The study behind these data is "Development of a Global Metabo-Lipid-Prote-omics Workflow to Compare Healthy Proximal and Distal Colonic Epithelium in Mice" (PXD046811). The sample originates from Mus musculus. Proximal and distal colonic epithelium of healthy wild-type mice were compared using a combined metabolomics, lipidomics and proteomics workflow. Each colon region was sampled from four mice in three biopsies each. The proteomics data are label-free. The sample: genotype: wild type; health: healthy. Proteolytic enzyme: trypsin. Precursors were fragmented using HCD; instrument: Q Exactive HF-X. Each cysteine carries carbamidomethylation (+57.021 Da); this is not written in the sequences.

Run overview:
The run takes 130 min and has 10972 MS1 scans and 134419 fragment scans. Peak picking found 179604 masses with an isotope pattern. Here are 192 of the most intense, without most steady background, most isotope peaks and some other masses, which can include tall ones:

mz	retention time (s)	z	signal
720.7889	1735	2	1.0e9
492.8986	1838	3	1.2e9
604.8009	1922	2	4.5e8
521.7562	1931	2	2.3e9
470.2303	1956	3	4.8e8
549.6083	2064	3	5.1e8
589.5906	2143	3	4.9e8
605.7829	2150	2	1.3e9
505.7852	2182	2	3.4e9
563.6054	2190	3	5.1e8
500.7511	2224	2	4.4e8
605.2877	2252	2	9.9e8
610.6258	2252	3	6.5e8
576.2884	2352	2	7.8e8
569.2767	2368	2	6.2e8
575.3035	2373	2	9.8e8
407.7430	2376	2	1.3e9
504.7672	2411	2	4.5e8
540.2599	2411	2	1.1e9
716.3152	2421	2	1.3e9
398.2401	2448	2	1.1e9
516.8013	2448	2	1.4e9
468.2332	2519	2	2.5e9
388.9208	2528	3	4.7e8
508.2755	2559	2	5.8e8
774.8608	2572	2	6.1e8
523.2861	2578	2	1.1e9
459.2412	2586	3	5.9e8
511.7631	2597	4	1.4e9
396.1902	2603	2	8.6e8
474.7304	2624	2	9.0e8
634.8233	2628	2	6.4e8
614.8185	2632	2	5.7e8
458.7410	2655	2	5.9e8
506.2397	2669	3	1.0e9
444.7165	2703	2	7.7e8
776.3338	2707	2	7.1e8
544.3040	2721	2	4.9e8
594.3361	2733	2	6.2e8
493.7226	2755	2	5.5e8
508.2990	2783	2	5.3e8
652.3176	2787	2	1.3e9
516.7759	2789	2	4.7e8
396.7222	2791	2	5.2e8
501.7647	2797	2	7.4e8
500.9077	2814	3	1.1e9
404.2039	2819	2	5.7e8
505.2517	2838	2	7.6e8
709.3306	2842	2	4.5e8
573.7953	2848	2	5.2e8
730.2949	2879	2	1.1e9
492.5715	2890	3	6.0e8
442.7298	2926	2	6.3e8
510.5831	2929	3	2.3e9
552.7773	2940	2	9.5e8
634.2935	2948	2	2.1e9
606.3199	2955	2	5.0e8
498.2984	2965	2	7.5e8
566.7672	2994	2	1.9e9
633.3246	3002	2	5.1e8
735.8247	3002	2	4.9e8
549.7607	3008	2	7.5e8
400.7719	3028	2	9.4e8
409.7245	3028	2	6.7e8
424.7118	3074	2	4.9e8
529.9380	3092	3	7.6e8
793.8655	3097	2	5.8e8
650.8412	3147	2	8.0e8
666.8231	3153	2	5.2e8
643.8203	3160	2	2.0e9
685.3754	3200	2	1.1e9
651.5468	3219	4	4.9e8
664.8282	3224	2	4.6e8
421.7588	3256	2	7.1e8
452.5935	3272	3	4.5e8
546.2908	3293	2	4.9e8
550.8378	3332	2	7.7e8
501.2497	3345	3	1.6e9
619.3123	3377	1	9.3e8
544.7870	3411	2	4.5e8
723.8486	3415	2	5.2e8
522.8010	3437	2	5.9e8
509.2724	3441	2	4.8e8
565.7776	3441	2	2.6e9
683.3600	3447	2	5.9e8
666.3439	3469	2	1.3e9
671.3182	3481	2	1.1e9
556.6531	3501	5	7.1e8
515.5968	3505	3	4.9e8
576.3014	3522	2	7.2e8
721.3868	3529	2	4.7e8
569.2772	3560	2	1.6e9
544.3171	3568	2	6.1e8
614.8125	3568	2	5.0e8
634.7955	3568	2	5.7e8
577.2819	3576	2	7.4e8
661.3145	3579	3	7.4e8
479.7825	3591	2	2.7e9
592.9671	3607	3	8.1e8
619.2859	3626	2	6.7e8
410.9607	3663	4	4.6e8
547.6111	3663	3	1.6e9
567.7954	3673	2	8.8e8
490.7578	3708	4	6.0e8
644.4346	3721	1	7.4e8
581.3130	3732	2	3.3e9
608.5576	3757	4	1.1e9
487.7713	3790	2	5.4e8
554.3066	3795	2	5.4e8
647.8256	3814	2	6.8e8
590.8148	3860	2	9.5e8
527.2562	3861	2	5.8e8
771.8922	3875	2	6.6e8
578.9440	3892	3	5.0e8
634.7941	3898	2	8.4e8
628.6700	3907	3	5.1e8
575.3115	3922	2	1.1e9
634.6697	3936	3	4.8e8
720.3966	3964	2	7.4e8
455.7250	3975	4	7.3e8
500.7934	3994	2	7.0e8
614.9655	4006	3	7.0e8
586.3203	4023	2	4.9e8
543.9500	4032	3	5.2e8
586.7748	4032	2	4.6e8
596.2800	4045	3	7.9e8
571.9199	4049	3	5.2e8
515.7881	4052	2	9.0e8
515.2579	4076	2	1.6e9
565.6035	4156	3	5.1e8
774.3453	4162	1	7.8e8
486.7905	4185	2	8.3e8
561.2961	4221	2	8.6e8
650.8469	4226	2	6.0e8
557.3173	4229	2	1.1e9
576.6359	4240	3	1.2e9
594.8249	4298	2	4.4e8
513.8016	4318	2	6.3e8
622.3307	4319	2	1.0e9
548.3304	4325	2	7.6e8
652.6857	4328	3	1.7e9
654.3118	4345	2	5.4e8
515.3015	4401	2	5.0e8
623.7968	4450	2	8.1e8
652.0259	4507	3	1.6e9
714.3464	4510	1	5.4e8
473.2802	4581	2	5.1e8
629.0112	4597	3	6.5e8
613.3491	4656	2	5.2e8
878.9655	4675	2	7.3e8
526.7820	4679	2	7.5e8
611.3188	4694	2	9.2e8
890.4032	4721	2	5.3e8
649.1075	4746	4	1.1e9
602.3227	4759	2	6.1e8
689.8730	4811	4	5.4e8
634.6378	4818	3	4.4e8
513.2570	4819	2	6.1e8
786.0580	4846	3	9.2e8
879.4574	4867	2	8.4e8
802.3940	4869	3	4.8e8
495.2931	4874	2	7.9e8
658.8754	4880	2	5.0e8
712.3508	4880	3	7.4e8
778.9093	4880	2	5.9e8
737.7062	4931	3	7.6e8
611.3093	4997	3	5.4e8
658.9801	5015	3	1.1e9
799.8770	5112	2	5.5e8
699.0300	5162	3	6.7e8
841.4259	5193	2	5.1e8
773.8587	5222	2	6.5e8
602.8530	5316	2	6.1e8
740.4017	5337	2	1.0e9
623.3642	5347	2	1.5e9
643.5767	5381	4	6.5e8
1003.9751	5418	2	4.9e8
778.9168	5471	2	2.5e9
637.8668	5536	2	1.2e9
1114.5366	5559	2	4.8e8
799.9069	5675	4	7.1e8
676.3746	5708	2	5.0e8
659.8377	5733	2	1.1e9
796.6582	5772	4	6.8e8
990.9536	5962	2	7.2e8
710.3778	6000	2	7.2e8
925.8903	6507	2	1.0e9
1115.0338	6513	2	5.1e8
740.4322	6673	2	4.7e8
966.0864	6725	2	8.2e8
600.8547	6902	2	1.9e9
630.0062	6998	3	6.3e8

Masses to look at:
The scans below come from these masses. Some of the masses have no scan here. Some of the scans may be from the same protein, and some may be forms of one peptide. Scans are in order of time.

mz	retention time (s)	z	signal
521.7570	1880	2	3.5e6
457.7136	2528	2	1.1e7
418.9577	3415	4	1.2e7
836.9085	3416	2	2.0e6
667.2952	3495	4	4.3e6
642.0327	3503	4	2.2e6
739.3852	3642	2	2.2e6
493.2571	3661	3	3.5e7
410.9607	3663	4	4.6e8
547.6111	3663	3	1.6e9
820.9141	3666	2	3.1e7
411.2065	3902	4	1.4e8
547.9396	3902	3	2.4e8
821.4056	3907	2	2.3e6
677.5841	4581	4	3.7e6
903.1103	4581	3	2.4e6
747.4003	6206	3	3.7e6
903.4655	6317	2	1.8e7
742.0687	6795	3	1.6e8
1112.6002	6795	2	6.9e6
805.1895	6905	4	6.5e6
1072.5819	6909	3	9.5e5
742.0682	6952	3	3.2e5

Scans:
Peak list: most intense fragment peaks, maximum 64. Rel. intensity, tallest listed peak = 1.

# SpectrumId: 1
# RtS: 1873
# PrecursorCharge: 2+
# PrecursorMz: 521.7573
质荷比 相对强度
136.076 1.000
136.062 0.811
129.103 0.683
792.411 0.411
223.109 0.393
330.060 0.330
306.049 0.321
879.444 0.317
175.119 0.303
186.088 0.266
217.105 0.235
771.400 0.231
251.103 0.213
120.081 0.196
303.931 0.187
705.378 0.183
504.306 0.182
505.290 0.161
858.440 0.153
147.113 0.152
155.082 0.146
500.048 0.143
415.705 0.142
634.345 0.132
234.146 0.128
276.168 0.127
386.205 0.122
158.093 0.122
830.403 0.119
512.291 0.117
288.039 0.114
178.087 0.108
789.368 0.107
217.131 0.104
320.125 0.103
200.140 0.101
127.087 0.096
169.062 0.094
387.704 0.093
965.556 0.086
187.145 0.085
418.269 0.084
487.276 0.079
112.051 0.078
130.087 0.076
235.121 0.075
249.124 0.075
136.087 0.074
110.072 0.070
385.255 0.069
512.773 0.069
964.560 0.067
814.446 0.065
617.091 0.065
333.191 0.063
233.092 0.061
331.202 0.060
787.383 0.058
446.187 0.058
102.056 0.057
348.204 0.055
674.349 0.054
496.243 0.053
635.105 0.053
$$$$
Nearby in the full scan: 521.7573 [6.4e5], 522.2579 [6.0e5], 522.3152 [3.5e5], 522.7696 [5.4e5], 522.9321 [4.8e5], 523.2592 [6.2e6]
Hits:
* YSSASEAISK 99%
Explained peaks:
  102.056 imm E
  129.103 y1-H2O
  130.087 y1-NH3
  136.076 imm Y
  147.113 y1
  223.109 a2
  233.092 b2-H2O
  234.146 y2
  251.103 b2
  320.125 b3-H2O
  387.704 y8-H2O++
  418.269 y4
  634.345 y6
  705.378 y7
  792.411 y8
  879.444 y9

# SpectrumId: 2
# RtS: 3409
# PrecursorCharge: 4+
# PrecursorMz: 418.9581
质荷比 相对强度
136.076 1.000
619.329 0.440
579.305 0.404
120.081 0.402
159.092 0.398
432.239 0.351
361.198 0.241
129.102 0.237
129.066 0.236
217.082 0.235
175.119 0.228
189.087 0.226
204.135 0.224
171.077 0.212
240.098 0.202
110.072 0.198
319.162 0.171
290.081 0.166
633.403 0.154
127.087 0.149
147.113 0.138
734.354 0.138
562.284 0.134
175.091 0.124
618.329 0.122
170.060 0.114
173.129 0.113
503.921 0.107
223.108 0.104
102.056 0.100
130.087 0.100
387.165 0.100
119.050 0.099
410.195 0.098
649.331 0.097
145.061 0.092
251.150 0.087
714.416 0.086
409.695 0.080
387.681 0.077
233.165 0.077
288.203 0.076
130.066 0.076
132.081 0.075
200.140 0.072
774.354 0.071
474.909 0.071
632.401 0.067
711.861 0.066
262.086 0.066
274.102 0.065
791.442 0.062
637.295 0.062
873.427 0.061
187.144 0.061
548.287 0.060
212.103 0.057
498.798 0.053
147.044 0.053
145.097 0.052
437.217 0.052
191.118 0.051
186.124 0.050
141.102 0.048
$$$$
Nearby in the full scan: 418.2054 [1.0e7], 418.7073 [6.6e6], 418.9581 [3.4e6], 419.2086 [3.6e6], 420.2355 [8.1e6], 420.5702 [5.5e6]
Hits:
* YSGELHLVHW(+31.99)NSAK 70%
Explained peaks:
  102.056 imm E
  110.072 imm H
  129.102 y1-H2O
  130.087 y1-NH3
  136.076 imm Y
  147.113 y1
  159.092 imm W
  200.140 y2-H2O
  223.108 a2
  274.102 internal-SGE
  387.681 y6++
  437.217 y7++
  474.909 y12+++
  503.921 y13+++
  562.284 y9++
  637.295 y5
  711.861 y12++
  774.354 y6
  873.427 y7

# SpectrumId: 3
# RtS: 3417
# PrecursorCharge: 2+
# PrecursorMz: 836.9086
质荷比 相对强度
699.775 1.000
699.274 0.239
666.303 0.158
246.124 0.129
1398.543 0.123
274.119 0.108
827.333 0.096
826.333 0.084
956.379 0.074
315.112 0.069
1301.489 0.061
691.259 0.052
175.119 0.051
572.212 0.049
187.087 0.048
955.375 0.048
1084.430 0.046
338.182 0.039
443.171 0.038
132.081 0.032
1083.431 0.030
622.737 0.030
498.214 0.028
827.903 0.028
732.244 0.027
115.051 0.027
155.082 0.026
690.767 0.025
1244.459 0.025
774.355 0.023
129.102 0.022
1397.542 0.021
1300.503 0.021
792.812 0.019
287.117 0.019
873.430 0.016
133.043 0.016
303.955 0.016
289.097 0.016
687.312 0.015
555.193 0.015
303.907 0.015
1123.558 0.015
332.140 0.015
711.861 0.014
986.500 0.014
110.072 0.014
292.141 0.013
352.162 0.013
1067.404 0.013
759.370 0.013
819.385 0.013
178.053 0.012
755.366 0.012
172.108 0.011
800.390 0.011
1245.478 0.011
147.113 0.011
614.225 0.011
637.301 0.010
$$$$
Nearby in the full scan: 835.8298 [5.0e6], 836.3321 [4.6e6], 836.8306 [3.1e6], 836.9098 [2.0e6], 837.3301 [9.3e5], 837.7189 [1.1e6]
Hits:
* YSGELHLVHW(+31.99)NSAK 35%
Explained peaks:
  110.072 imm H
  129.102 y1-H2O
  147.113 y1
  637.301 y5
  687.312 b6
  711.861 y12++
  755.366 y13++
  774.355 y6
  800.390 b7
  827.903 prec-H2O++
  873.430 y7
  986.500 y8
  1123.558 y9

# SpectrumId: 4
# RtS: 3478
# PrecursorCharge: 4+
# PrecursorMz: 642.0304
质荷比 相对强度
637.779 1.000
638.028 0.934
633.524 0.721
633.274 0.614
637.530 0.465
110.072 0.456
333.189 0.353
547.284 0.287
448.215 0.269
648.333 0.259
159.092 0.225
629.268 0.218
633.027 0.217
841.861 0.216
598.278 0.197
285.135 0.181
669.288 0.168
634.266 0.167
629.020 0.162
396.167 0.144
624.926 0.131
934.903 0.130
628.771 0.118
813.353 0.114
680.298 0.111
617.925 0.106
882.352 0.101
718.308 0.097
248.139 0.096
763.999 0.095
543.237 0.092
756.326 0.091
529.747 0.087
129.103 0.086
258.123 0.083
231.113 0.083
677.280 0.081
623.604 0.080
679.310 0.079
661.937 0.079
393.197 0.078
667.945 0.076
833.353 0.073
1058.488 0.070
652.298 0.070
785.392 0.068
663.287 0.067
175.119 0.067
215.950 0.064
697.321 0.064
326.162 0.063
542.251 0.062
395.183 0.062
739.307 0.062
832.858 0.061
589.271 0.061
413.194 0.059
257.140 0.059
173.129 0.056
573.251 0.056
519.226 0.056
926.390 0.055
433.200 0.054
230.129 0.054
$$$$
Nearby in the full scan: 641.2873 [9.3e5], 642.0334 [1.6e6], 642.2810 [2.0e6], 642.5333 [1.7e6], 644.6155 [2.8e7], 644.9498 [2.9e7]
Hits:
* QFHFHWGNSNDHGSEHTVDGTR 99%
Explained peaks:
  110.072 imm H
  159.092 imm W
  175.119 y1
  248.139 a2
  257.140 internal-FH-CO
  258.123 b2-H2O
  285.135 internal-FH
  333.189 y3
  393.197 y7++
  395.183 b3-H2O
  396.167 b3-NH3
  413.194 b3
  433.200 b6-H2O++
  448.215 y4
  519.226 b8-NH3++
  529.747 y10++
  542.251 b4-H2O
  543.237 b4-NH3
  547.284 y5
  573.251 y20++++
  589.271 y11-H2O++
  598.278 y11++
  623.604 y17+++
  637.530 prec-H2O++++
  637.779 prec-NH3++++
  638.028 prec-NH3++++ iso1
  648.333 y6
  669.288 y18+++
  677.280 b11-NH3++
  679.310 b5-H2O
  680.298 b5-NH3
  697.321 b5
  718.308 y19+++
  756.326 y14++
  785.392 y7
  813.353 y15++
  832.858 y16-H2O++
  833.353 y16-NH3++
  841.861 y16++
  882.352 b15-NH3++
  926.390 y17-NH3++
  934.903 y17++
  1058.488 y10

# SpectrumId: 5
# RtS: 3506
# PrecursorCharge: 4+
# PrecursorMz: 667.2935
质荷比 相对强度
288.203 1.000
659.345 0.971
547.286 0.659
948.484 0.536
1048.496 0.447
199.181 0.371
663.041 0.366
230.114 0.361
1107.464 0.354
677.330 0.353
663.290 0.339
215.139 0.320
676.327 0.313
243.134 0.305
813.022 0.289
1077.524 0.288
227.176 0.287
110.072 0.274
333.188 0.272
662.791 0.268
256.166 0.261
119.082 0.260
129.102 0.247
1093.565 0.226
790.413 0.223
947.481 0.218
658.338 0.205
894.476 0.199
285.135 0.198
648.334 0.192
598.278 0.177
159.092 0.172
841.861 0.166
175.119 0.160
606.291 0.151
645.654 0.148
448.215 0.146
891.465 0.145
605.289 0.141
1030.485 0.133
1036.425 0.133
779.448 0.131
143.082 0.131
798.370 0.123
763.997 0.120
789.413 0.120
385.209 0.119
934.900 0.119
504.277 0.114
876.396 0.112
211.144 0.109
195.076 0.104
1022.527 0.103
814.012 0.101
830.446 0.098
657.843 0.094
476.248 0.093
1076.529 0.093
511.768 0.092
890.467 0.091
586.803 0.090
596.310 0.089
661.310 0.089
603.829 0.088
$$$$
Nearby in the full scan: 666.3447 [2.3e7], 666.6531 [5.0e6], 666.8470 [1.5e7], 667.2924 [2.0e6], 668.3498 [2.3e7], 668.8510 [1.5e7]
Against scan 4, the neutral mass is about 101.05 Da heavier. Recurring here: that scan's y1, y3, y4, y5, y6, y11++, y16++ and y17++. Shifted by that mass: that scan's b5 to 798.370 (b6 here).
Hits:
* TQFHFHWGNSNDHGSEHTVDGTR 99%
Explained peaks:
  110.072 imm H
  159.092 imm W
  175.119 y1
  230.114 b2
  333.188 y3
  448.215 y4
  547.286 y5
  598.278 y11++
  648.334 y6
  661.310 b5
  662.791 prec-H2O++++
  663.041 prec-NH3++++
  663.290 prec-NH3++++ iso1
  763.997 y20+++
  798.370 b6
  813.022 y21+++
  841.861 y16++
  934.900 y17++

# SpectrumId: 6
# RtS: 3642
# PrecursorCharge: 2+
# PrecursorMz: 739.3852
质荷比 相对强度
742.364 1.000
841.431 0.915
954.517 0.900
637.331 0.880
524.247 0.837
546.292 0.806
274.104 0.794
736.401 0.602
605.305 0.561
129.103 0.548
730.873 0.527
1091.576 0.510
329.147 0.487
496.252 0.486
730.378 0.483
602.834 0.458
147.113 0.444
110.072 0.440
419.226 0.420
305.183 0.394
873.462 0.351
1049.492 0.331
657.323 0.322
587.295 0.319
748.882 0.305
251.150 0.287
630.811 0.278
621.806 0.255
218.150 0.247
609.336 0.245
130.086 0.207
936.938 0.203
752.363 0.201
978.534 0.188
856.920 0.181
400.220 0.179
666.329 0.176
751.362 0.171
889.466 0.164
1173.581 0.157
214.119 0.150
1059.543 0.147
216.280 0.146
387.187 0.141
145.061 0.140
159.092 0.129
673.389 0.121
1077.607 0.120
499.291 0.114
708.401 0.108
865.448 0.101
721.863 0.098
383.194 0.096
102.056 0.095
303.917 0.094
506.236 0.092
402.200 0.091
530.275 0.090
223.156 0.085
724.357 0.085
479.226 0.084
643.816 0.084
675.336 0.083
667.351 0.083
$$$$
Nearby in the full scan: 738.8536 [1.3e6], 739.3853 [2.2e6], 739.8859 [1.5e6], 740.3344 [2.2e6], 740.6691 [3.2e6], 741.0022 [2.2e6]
Hits:
* SGELHLVHWNSAK 99%
Explained peaks:
  102.056 imm E
  110.072 imm H
  129.103 y1-H2O
  130.086 y1-NH3
  145.061 b2
  147.113 y1
  159.092 imm W
  218.150 y2
  223.156 internal-LH-CO
  251.150 internal-LH
  274.104 b3
  305.183 y3
  387.187 b4
  402.200 y4-NH3
  419.226 y4
  496.252 a5
  506.236 b5-H2O
  524.247 b5
  530.275 b9++
  546.292 y9++
  587.295 b10++
  602.834 y10++
  605.305 y5
  609.336 a6
  621.806 b11-H2O++
  630.811 b11++
  637.331 b6
  657.323 b12-H2O++
  666.329 b12++
  667.351 y11++
  708.401 a7
  724.357 y6-H2O
  730.378 prec-H2O++
  730.873 prec-NH3++
  736.401 b7
  742.364 y6
  841.431 y7
  873.462 b8
  954.517 y8
  1059.543 b9
  1091.576 y9
  1173.581 b10

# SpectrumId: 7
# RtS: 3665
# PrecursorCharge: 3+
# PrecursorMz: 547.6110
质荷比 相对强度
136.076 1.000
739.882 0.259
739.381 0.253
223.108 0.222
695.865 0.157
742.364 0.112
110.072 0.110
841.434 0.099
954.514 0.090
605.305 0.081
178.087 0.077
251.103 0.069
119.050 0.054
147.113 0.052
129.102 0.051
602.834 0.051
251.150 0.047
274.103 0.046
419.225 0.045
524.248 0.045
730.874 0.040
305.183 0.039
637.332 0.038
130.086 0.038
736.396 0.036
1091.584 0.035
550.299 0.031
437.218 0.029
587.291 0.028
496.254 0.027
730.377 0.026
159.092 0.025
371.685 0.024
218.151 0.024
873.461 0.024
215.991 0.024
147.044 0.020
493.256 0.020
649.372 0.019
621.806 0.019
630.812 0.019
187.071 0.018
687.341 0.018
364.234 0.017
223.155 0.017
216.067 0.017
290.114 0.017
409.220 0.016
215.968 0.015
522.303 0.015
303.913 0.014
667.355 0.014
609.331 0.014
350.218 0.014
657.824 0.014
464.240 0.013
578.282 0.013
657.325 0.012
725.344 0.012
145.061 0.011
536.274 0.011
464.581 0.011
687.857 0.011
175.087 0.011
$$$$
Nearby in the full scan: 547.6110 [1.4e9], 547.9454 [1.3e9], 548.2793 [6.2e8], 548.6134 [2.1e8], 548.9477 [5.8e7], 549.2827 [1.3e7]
Relative to scan 6, this peptide measures about 163.06 Da heavier. The peaks in common include that scan's y4, y5, y6, y7, y8, y9, y10++ and y11++.
Hits:
* YSGELHLVHWNSAK 99%
Explained peaks:
  110.072 imm H
  129.102 y1-H2O
  130.086 y1-NH3
  136.076 imm Y
  145.061 internal-SG
  147.113 y1
  159.092 imm W
  187.071 internal-GE
  218.151 y2
  223.108 a2
  223.155 internal-LH-CO
  251.103 b2
  251.150 internal-LH
  274.103 internal-SGE
  290.114 b3-H2O
  305.183 y3
  350.218 internal-HLV
  364.234 internal-LHL
  371.685 y6++
  419.225 y4
  437.218 internal-GELH
  493.256 y13+++
  587.291 y5-H2O
  602.834 y10++
  605.305 y5
  667.355 y11++
  695.865 y12++
  725.344 y6-NH3
  730.377 y13-H2O++
  730.874 y13-NH3++
  739.381 y13++
  739.882 y13++ iso1
  742.364 y6
  841.434 y7
  954.514 y8
  1091.584 y9

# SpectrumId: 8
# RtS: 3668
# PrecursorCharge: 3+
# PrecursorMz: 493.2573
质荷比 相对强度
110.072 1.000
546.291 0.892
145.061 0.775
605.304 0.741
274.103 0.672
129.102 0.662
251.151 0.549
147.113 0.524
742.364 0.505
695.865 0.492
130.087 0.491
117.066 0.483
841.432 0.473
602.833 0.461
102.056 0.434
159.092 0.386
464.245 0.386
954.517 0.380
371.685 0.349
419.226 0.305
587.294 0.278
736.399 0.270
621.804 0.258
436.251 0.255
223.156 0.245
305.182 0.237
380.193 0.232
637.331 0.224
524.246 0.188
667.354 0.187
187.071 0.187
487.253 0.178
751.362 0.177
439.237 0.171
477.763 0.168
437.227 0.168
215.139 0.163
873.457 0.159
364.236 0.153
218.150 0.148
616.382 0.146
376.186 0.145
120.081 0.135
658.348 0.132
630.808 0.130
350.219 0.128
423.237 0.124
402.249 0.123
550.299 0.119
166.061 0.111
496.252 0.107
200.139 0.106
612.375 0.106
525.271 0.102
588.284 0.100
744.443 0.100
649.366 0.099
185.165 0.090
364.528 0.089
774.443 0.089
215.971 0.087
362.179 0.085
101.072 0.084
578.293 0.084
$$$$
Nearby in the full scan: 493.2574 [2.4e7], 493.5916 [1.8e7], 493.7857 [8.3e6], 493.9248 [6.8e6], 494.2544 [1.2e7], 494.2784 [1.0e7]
Same neutral mass as scan 6, at another charge and at about the same time. The peaks in common include scan 6's y4, y5, y6, y7, y8, y9++, y10++ and y11++.
Hits:
* SGELHLVHWNSAK 99%
Explained peaks:
  102.056 imm E
  110.072 imm H
  117.066 a2
  129.102 y1-H2O
  130.087 y1-NH3
  145.061 b2
  147.113 y1
  159.092 imm W
  187.071 internal-GE
  200.139 y2-H2O
  218.150 y2
  223.156 internal-LH-CO
  251.151 internal-LH
  274.103 b3
  305.182 y3
  350.219 internal-HLV
  364.236 internal-LHL
  371.685 y6++
  380.193 internal-ELH
  419.226 y4
  464.245 y12+++
  477.763 y8++
  487.253 prec-H2O+++
  496.252 a5
  524.246 b5
  546.291 y9++
  578.293 b10-H2O++
  587.294 b10++
  602.833 y10++
  605.304 y5
  621.804 b11-H2O++
  630.808 b11++
  637.331 b6
  658.348 y11-H2O++
  667.354 y11++
  695.865 y12++
  736.399 b7
  742.364 y6
  841.432 y7
  873.457 b8
  954.517 y8

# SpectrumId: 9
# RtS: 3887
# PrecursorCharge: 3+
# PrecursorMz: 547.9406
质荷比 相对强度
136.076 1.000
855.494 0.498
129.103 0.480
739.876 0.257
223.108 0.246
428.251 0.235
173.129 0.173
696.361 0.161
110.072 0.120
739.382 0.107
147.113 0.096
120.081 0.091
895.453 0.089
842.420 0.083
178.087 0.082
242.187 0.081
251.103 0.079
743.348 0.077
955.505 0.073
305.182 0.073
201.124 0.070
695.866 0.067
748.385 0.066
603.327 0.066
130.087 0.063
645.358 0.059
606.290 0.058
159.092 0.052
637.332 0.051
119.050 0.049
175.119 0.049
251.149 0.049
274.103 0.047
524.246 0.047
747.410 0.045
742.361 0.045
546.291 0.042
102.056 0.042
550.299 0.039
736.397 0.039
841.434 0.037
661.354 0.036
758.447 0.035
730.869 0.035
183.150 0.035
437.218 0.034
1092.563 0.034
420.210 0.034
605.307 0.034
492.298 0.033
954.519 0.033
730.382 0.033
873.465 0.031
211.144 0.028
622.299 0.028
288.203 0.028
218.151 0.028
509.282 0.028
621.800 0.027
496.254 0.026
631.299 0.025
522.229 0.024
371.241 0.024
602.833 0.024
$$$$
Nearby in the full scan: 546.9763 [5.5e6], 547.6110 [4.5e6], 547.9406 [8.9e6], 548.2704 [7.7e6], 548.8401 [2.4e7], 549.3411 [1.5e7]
Relative to scan 7, the neutral mass is about 0.99 Da heavier. Shared peaks include scan 7's b2, y1, y2 and y3. Moved by the same mass: scan 7's y4 to 420.210, y5 to 606.290, y6 to 743.348, y7 to 842.420, y8 to 955.505.
Hits:
* YSGELHLVHWN(+0.98)SAK 99%
Explained peaks:
  102.056 imm E
  110.072 imm H
  129.103 y1-H2O
  130.087 y1-NH3
  136.076 imm Y
  147.113 y1
  159.092 imm W
  201.124 y2-NH3
  218.151 y2
  223.108 a2
  251.103 b2
  251.149 internal-LH
  274.103 internal-SGE
  305.182 y3
  420.210 y4
  437.218 internal-GELH
  603.327 y10++
  606.290 y5
  696.361 y12++
  730.869 y13-H2O++
  739.876 y13++
  743.348 y6
  842.420 y7
  955.505 y8
  1092.563 y9

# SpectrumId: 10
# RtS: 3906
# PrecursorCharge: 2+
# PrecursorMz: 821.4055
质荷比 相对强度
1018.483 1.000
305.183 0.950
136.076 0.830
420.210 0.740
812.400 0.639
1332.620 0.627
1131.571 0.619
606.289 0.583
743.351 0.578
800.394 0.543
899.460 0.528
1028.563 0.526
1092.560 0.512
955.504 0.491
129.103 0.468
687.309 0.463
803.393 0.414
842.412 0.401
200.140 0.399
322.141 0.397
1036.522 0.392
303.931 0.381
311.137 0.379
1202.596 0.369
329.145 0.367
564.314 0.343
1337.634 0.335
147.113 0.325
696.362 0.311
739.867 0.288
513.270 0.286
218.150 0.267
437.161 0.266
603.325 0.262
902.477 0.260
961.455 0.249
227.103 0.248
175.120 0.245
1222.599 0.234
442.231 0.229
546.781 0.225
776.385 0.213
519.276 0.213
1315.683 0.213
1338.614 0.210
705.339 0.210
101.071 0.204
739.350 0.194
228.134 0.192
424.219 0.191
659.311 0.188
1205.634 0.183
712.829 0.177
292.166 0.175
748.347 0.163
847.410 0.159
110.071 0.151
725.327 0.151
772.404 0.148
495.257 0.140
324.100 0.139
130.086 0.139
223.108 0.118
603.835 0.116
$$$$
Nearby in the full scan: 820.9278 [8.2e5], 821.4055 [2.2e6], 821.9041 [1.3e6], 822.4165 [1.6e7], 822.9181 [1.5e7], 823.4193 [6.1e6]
Same neutral mass as scan 9, in a different charge state and at about the same time. The peaks in common include scan 9's y5, y6, y7, y8, y9, y10++, y12++ and y13++.
Hits:
* YSGELHLVHWN(+0.98)SAK 99%
Explained peaks:
  110.071 imm H
  129.103 y1-H2O
  130.086 y1-NH3
  136.076 imm Y
  147.113 y1
  200.140 y2-H2O
  218.150 y2
  223.108 a2
  305.183 y3
  420.210 y4
  437.161 b4
  546.781 y9++
  603.325 y10++
  606.289 y5
  659.311 a6
  687.309 b6
  696.362 y12++
  712.829 b12++
  725.327 y6-H2O
  739.350 b13-H2O++
  739.867 y13++
  743.351 y6
  748.347 b13++
  772.404 a7
  800.394 b7
  812.400 prec-H2O++
  842.412 y7
  899.460 b8
  955.504 y8
  1036.522 b9
  1092.560 y9
  1205.634 y10
  1222.599 b10
  1337.634 b11

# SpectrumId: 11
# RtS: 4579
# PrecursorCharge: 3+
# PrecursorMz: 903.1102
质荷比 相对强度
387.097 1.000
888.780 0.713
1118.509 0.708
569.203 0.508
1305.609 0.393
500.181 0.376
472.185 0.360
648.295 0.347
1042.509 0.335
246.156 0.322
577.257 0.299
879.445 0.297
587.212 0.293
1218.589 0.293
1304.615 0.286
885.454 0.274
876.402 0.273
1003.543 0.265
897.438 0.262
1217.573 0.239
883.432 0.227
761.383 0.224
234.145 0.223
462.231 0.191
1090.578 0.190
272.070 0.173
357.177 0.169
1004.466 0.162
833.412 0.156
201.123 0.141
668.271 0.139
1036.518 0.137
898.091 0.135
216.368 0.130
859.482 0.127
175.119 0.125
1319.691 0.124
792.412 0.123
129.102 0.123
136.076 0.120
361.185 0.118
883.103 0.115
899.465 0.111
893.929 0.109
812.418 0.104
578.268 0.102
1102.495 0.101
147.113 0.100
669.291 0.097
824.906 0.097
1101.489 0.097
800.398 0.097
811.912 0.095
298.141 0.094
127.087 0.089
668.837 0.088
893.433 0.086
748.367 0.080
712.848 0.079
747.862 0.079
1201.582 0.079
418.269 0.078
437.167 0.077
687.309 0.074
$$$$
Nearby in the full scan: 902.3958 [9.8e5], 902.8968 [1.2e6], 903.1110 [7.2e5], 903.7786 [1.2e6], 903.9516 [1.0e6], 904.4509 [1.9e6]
Relative to scan 1, this peptide measures about 1664.81 Da heavier. Recurring here: scan 1's y1, y2, y4, y8 and y9.
Hits:
* YSGELHLVHWNSAK(+43.01)YSSASEAISK 90%
Explained peaks:
  129.102 y1-H2O
  136.076 imm Y
  147.113 y1
  201.123 y4-NH3++
  234.145 y2
  418.269 y4
  437.167 b4
  687.309 b6
  747.862 b13++
  748.367 b13++ iso1
  792.412 y8
  800.398 b7
  824.906 b14-NH3++
  833.412 b14++
  879.445 y9
  897.438 prec-NH3+++
  899.465 b8
  1036.518 b9
  1042.509 y10

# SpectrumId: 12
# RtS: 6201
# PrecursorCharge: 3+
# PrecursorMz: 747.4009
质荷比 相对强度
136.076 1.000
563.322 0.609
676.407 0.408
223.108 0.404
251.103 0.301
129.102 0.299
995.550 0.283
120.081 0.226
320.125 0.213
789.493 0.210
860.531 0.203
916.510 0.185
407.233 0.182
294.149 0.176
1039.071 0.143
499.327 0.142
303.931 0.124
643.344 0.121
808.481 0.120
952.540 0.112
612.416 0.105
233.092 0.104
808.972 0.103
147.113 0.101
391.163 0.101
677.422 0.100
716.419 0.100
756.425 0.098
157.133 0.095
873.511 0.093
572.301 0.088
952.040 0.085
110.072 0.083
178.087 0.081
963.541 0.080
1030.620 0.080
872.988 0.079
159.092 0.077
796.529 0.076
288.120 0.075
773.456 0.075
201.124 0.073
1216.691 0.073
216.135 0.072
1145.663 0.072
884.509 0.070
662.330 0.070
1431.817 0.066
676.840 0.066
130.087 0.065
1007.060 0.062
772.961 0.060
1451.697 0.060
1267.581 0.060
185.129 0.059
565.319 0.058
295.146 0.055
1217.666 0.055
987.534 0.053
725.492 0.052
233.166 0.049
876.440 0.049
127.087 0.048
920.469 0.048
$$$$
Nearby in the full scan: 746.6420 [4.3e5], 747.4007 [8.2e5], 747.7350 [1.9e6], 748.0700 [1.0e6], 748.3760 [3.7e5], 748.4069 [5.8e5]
Relative to scan 1, this peptide measures about 1197.68 Da heavier. The peaks in common include that scan's b2 and y1. Moved by the same mass: that scan's y2 to 1431.817 (y14 here).
Hits:
* YSSASEAISKADGLAILGVLM(+15.99)K 99%
Explained peaks:
  129.102 y1-H2O
  130.087 y1-NH3
  136.076 imm Y
  147.113 y1
  157.133 internal-AI-CO
  185.129 internal-AI
  201.124 internal-IS
  216.135 internal-SK
  223.108 a2
  233.092 b2-H2O
  251.103 b2
  288.120 internal-ASE
  294.149 y2
  320.125 b3-H2O
  391.163 b4-H2O
  407.233 y3
  499.327 y5-CH4SO
  563.322 y5
  676.407 y6
  716.419 y14++
  725.492 y7-CH4SO
  772.961 y15++
  773.456 y15++ iso1
  789.493 y7
  796.529 y8-CH4SO
  808.481 y16++
  860.531 y8
  872.988 y17++
  916.510 y18++
  952.040 y19++
  952.540 y19++ iso1
  995.550 y20++
  1007.060 y21-CH4SO++
  1030.620 y10
  1039.071 y21++
  1145.663 y11
  1216.691 y12
  1267.581 b13
  1431.817 y14
  1451.697 b15

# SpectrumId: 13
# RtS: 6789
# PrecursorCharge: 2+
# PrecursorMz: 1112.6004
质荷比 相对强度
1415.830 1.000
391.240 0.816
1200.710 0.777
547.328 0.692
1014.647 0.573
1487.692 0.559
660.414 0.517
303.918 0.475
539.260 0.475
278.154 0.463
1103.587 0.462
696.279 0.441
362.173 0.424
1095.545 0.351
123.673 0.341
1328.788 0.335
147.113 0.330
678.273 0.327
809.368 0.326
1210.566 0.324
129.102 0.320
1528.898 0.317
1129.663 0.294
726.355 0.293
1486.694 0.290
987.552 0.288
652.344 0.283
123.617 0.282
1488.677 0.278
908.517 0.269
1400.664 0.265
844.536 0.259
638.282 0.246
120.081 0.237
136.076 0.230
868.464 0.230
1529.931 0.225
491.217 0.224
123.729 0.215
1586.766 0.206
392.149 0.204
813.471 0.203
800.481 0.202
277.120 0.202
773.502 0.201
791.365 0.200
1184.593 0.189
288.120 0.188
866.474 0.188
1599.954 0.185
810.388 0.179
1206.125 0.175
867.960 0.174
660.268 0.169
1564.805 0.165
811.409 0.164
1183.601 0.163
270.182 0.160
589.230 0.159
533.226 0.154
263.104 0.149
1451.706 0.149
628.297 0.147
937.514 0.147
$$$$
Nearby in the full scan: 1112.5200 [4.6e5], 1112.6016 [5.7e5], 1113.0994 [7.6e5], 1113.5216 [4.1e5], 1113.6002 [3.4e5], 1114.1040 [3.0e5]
Against scan 12, the neutral mass is about 15.99 Da lighter. The peaks in common include scan 12's b15 and y1. Moved by the same mass: that scan's y2 to 278.154, y3 to 391.240, y5 to 547.328, y6 to 660.414, y7 to 773.502.
Hits:
* YSSASEAISKADGLAILGVLMK 99%
Explained peaks:
  129.102 y1-H2O
  136.076 imm Y
  147.113 y1
  270.182 internal-LGV
  278.154 y2
  288.120 internal-ASE
  391.240 y3
  539.260 b11-H2O++
  547.328 y5
  660.414 y6
  678.273 b7-H2O
  696.279 b7
  726.355 b15++
  773.502 y7
  791.365 b8-H2O
  800.481 y16++
  809.368 b8
  844.536 y8
  867.960 b18++
  868.464 b18++ iso1
  908.517 y18++
  987.552 y20++
  1014.647 y10
  1095.545 b11
  1103.587 prec-H2O++
  1129.663 y11
  1200.710 y12
  1210.566 b12
  1328.788 y13
  1415.830 y14
  1451.706 b15
  1528.898 y15
  1564.805 b16
  1599.954 y16

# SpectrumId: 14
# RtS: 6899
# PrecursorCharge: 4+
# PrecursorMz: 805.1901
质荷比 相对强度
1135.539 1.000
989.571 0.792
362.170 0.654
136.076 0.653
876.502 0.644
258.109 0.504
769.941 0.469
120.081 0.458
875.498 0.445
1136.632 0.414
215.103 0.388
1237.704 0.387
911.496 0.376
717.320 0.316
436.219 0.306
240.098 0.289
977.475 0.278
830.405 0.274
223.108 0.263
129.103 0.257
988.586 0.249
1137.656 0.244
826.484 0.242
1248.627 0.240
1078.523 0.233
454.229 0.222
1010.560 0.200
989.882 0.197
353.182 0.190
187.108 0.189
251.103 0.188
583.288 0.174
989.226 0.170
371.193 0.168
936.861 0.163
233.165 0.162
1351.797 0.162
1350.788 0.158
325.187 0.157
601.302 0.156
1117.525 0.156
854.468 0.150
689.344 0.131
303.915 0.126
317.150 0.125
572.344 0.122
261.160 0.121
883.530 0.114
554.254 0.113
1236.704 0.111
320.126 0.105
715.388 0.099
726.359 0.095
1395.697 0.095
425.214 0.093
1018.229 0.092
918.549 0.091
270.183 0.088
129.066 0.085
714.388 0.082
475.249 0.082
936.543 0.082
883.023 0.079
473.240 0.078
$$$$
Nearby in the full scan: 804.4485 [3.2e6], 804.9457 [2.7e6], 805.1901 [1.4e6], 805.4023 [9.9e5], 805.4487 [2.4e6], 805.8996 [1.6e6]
Hits:
* YSSASEAISKADGLAILGVLMKVGPANPSLQK at M+2 90%
Explained peaks:
  129.103 y1-H2O
  136.076 imm Y
  223.108 a2
  251.103 b2
  270.183 internal-LGV
  320.126 b3-H2O
  325.187 internal-VGPA
  572.344 y5
  726.359 b15++
  769.941 y15++
  826.484 y16++
  854.468 y8
  883.023 y17++
  883.530 y17++ iso1
  911.496 y9
  918.549 y18++
  936.543 y28+++
  989.226 y30+++
  1010.560 y10
  1018.229 y31+++
  1078.523 b11-NH3

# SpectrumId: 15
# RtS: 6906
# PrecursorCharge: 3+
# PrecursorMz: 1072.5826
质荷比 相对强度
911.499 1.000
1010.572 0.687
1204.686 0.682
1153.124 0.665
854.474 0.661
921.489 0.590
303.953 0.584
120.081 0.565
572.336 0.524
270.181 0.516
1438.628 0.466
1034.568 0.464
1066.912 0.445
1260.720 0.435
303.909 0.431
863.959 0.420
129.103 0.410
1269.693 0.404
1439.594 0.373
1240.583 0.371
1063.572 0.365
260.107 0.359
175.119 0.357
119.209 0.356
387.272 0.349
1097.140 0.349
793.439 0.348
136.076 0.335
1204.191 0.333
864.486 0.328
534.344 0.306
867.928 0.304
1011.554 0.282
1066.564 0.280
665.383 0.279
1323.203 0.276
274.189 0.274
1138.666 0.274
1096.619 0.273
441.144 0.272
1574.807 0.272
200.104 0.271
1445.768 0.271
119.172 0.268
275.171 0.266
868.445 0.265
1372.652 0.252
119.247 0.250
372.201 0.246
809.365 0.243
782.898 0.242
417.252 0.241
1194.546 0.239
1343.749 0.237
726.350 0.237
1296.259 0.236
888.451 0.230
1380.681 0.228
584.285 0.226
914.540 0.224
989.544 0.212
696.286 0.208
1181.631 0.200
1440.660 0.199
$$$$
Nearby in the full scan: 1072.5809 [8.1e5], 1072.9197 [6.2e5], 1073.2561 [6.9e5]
Compared with scan 13, the neutral mass is about 991.54 Da heavier. Shared peaks include that scan's b7, b8 and b15++. Moved by the same mass, divided by the ion's charge: that scan's y1 to 1138.666 (y11 here), y2 to 1269.693 (y12 here), y16++ to 1296.259 (y26++ here).
Hits:
* YSSASEAISKADGLAILGVLMKVGPANPSLQK 90%
Explained peaks:
  129.103 y1-H2O
  136.076 imm Y
  270.181 internal-LGV
  275.171 y2
  572.336 y5
  696.286 b7
  726.350 b15++
  782.898 b16++
  809.365 b8
  854.474 y8
  911.499 y9
  1010.572 y10
  1066.564 prec-H2O+++
  1066.912 prec-NH3+++
  1096.619 y22++
  1138.666 y11
  1153.124 b23++
  1181.631 b24++
  1204.191 y24++
  1204.686 y24++ iso1
  1260.720 y25++
  1269.693 y12
  1296.259 y26++
  1380.681 b14

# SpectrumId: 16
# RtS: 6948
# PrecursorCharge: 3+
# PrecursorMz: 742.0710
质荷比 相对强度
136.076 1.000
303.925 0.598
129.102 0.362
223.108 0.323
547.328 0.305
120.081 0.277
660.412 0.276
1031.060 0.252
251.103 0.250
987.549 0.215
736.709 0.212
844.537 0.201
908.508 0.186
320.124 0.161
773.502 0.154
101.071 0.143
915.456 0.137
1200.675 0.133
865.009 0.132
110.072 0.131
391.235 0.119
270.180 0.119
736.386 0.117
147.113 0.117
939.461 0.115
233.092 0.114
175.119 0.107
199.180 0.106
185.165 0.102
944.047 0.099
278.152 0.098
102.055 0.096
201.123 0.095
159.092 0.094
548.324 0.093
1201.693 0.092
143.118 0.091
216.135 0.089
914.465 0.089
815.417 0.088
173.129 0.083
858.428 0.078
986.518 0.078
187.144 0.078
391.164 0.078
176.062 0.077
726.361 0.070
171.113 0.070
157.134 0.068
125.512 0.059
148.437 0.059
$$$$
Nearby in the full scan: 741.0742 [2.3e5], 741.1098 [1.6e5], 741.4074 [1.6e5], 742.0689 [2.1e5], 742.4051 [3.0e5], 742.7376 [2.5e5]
The same neutral mass as scan 13, in a different charge state, but 3 min later. Shared peaks include scan 13's y2, y3, y5, y6, y7, y8, y18++ and y20++.
Hits:
* YSSASEAISKADGLAILGVLMK 99%
Explained peaks:
  102.055 imm E
  129.102 y1-H2O
  136.076 imm Y
  143.118 internal-GL-CO
  147.113 y1
  171.113 internal-GL
  173.129 internal-IS-CO
  201.123 internal-IS
  216.135 internal-SK
  223.108 a2
  233.092 b2-H2O
  251.103 b2
  270.180 internal-LGV
  278.152 y2
  320.124 b3-H2O
  391.164 b4-H2O
  391.235 y3
  547.328 y5
  660.412 y6
  726.361 b15++
  736.386 prec-NH3+++
  773.502 y7
  844.537 y8
  865.009 y17++
  908.508 y18++
  944.047 y19++
  987.549 y20++
  1031.060 y21++

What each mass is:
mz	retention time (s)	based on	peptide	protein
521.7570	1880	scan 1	YSSASEAISK	Ca1
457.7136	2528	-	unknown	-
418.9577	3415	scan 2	YSGELHLVHW(+31.99)NSAK (uncertain)	Ca1, if the peptide is right
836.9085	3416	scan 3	YSGELHLVHW(+31.99)NSAK (only a guess)	Ca1, if the peptide is right
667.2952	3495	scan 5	TQFHFHWGNSNDHGSEHTVDGTR	Ca1
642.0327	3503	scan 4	QFHFHWGNSNDHGSEHTVDGTR	Ca1
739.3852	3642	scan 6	SGELHLVHWNSAK	Ca1
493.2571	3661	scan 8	SGELHLVHWNSAK	Ca1
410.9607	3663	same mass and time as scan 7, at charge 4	YSGELHLVHWNSAK	Ca1
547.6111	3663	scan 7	YSGELHLVHWNSAK	Ca1
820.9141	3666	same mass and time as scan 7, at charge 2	YSGELHLVHWNSAK	Ca1
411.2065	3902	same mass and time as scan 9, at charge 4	YSGELHLVHWN(+0.98)SAK	Ca1
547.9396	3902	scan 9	YSGELHLVHWN(+0.98)SAK	Ca1
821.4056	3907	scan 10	YSGELHLVHWN(+0.98)SAK	Ca1
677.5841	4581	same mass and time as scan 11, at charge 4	YSGELHLVHWNSAK(+43.01)YSSASEAISK	Ca1
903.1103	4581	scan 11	YSGELHLVHWNSAK(+43.01)YSSASEAISK	Ca1
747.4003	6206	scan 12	YSSASEAISKADGLAILGVLM(+15.99)K	Ca1
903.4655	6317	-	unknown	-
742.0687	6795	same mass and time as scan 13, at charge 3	YSSASEAISKADGLAILGVLMK	Ca1
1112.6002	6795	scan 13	YSSASEAISKADGLAILGVLMK	Ca1
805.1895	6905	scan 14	YSSASEAISKADGLAILGVLMKVGPANPSLQK at M+2	Ca1
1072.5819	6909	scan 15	YSSASEAISKADGLAILGVLMKVGPANPSLQK	Ca1
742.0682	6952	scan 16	YSSASEAISKADGLAILGVLMK	Ca1

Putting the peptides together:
- Scans 1, 4, 5, 6, 7, 8, 9, 10, 11, 12, 13, 14, 15 and 16: 8 peptides of Carbonic anhydrase 1 (Ca1, P13634). These scans cover residues 92-160 of its 261 residues. Scans 2 and 3 may belong here too.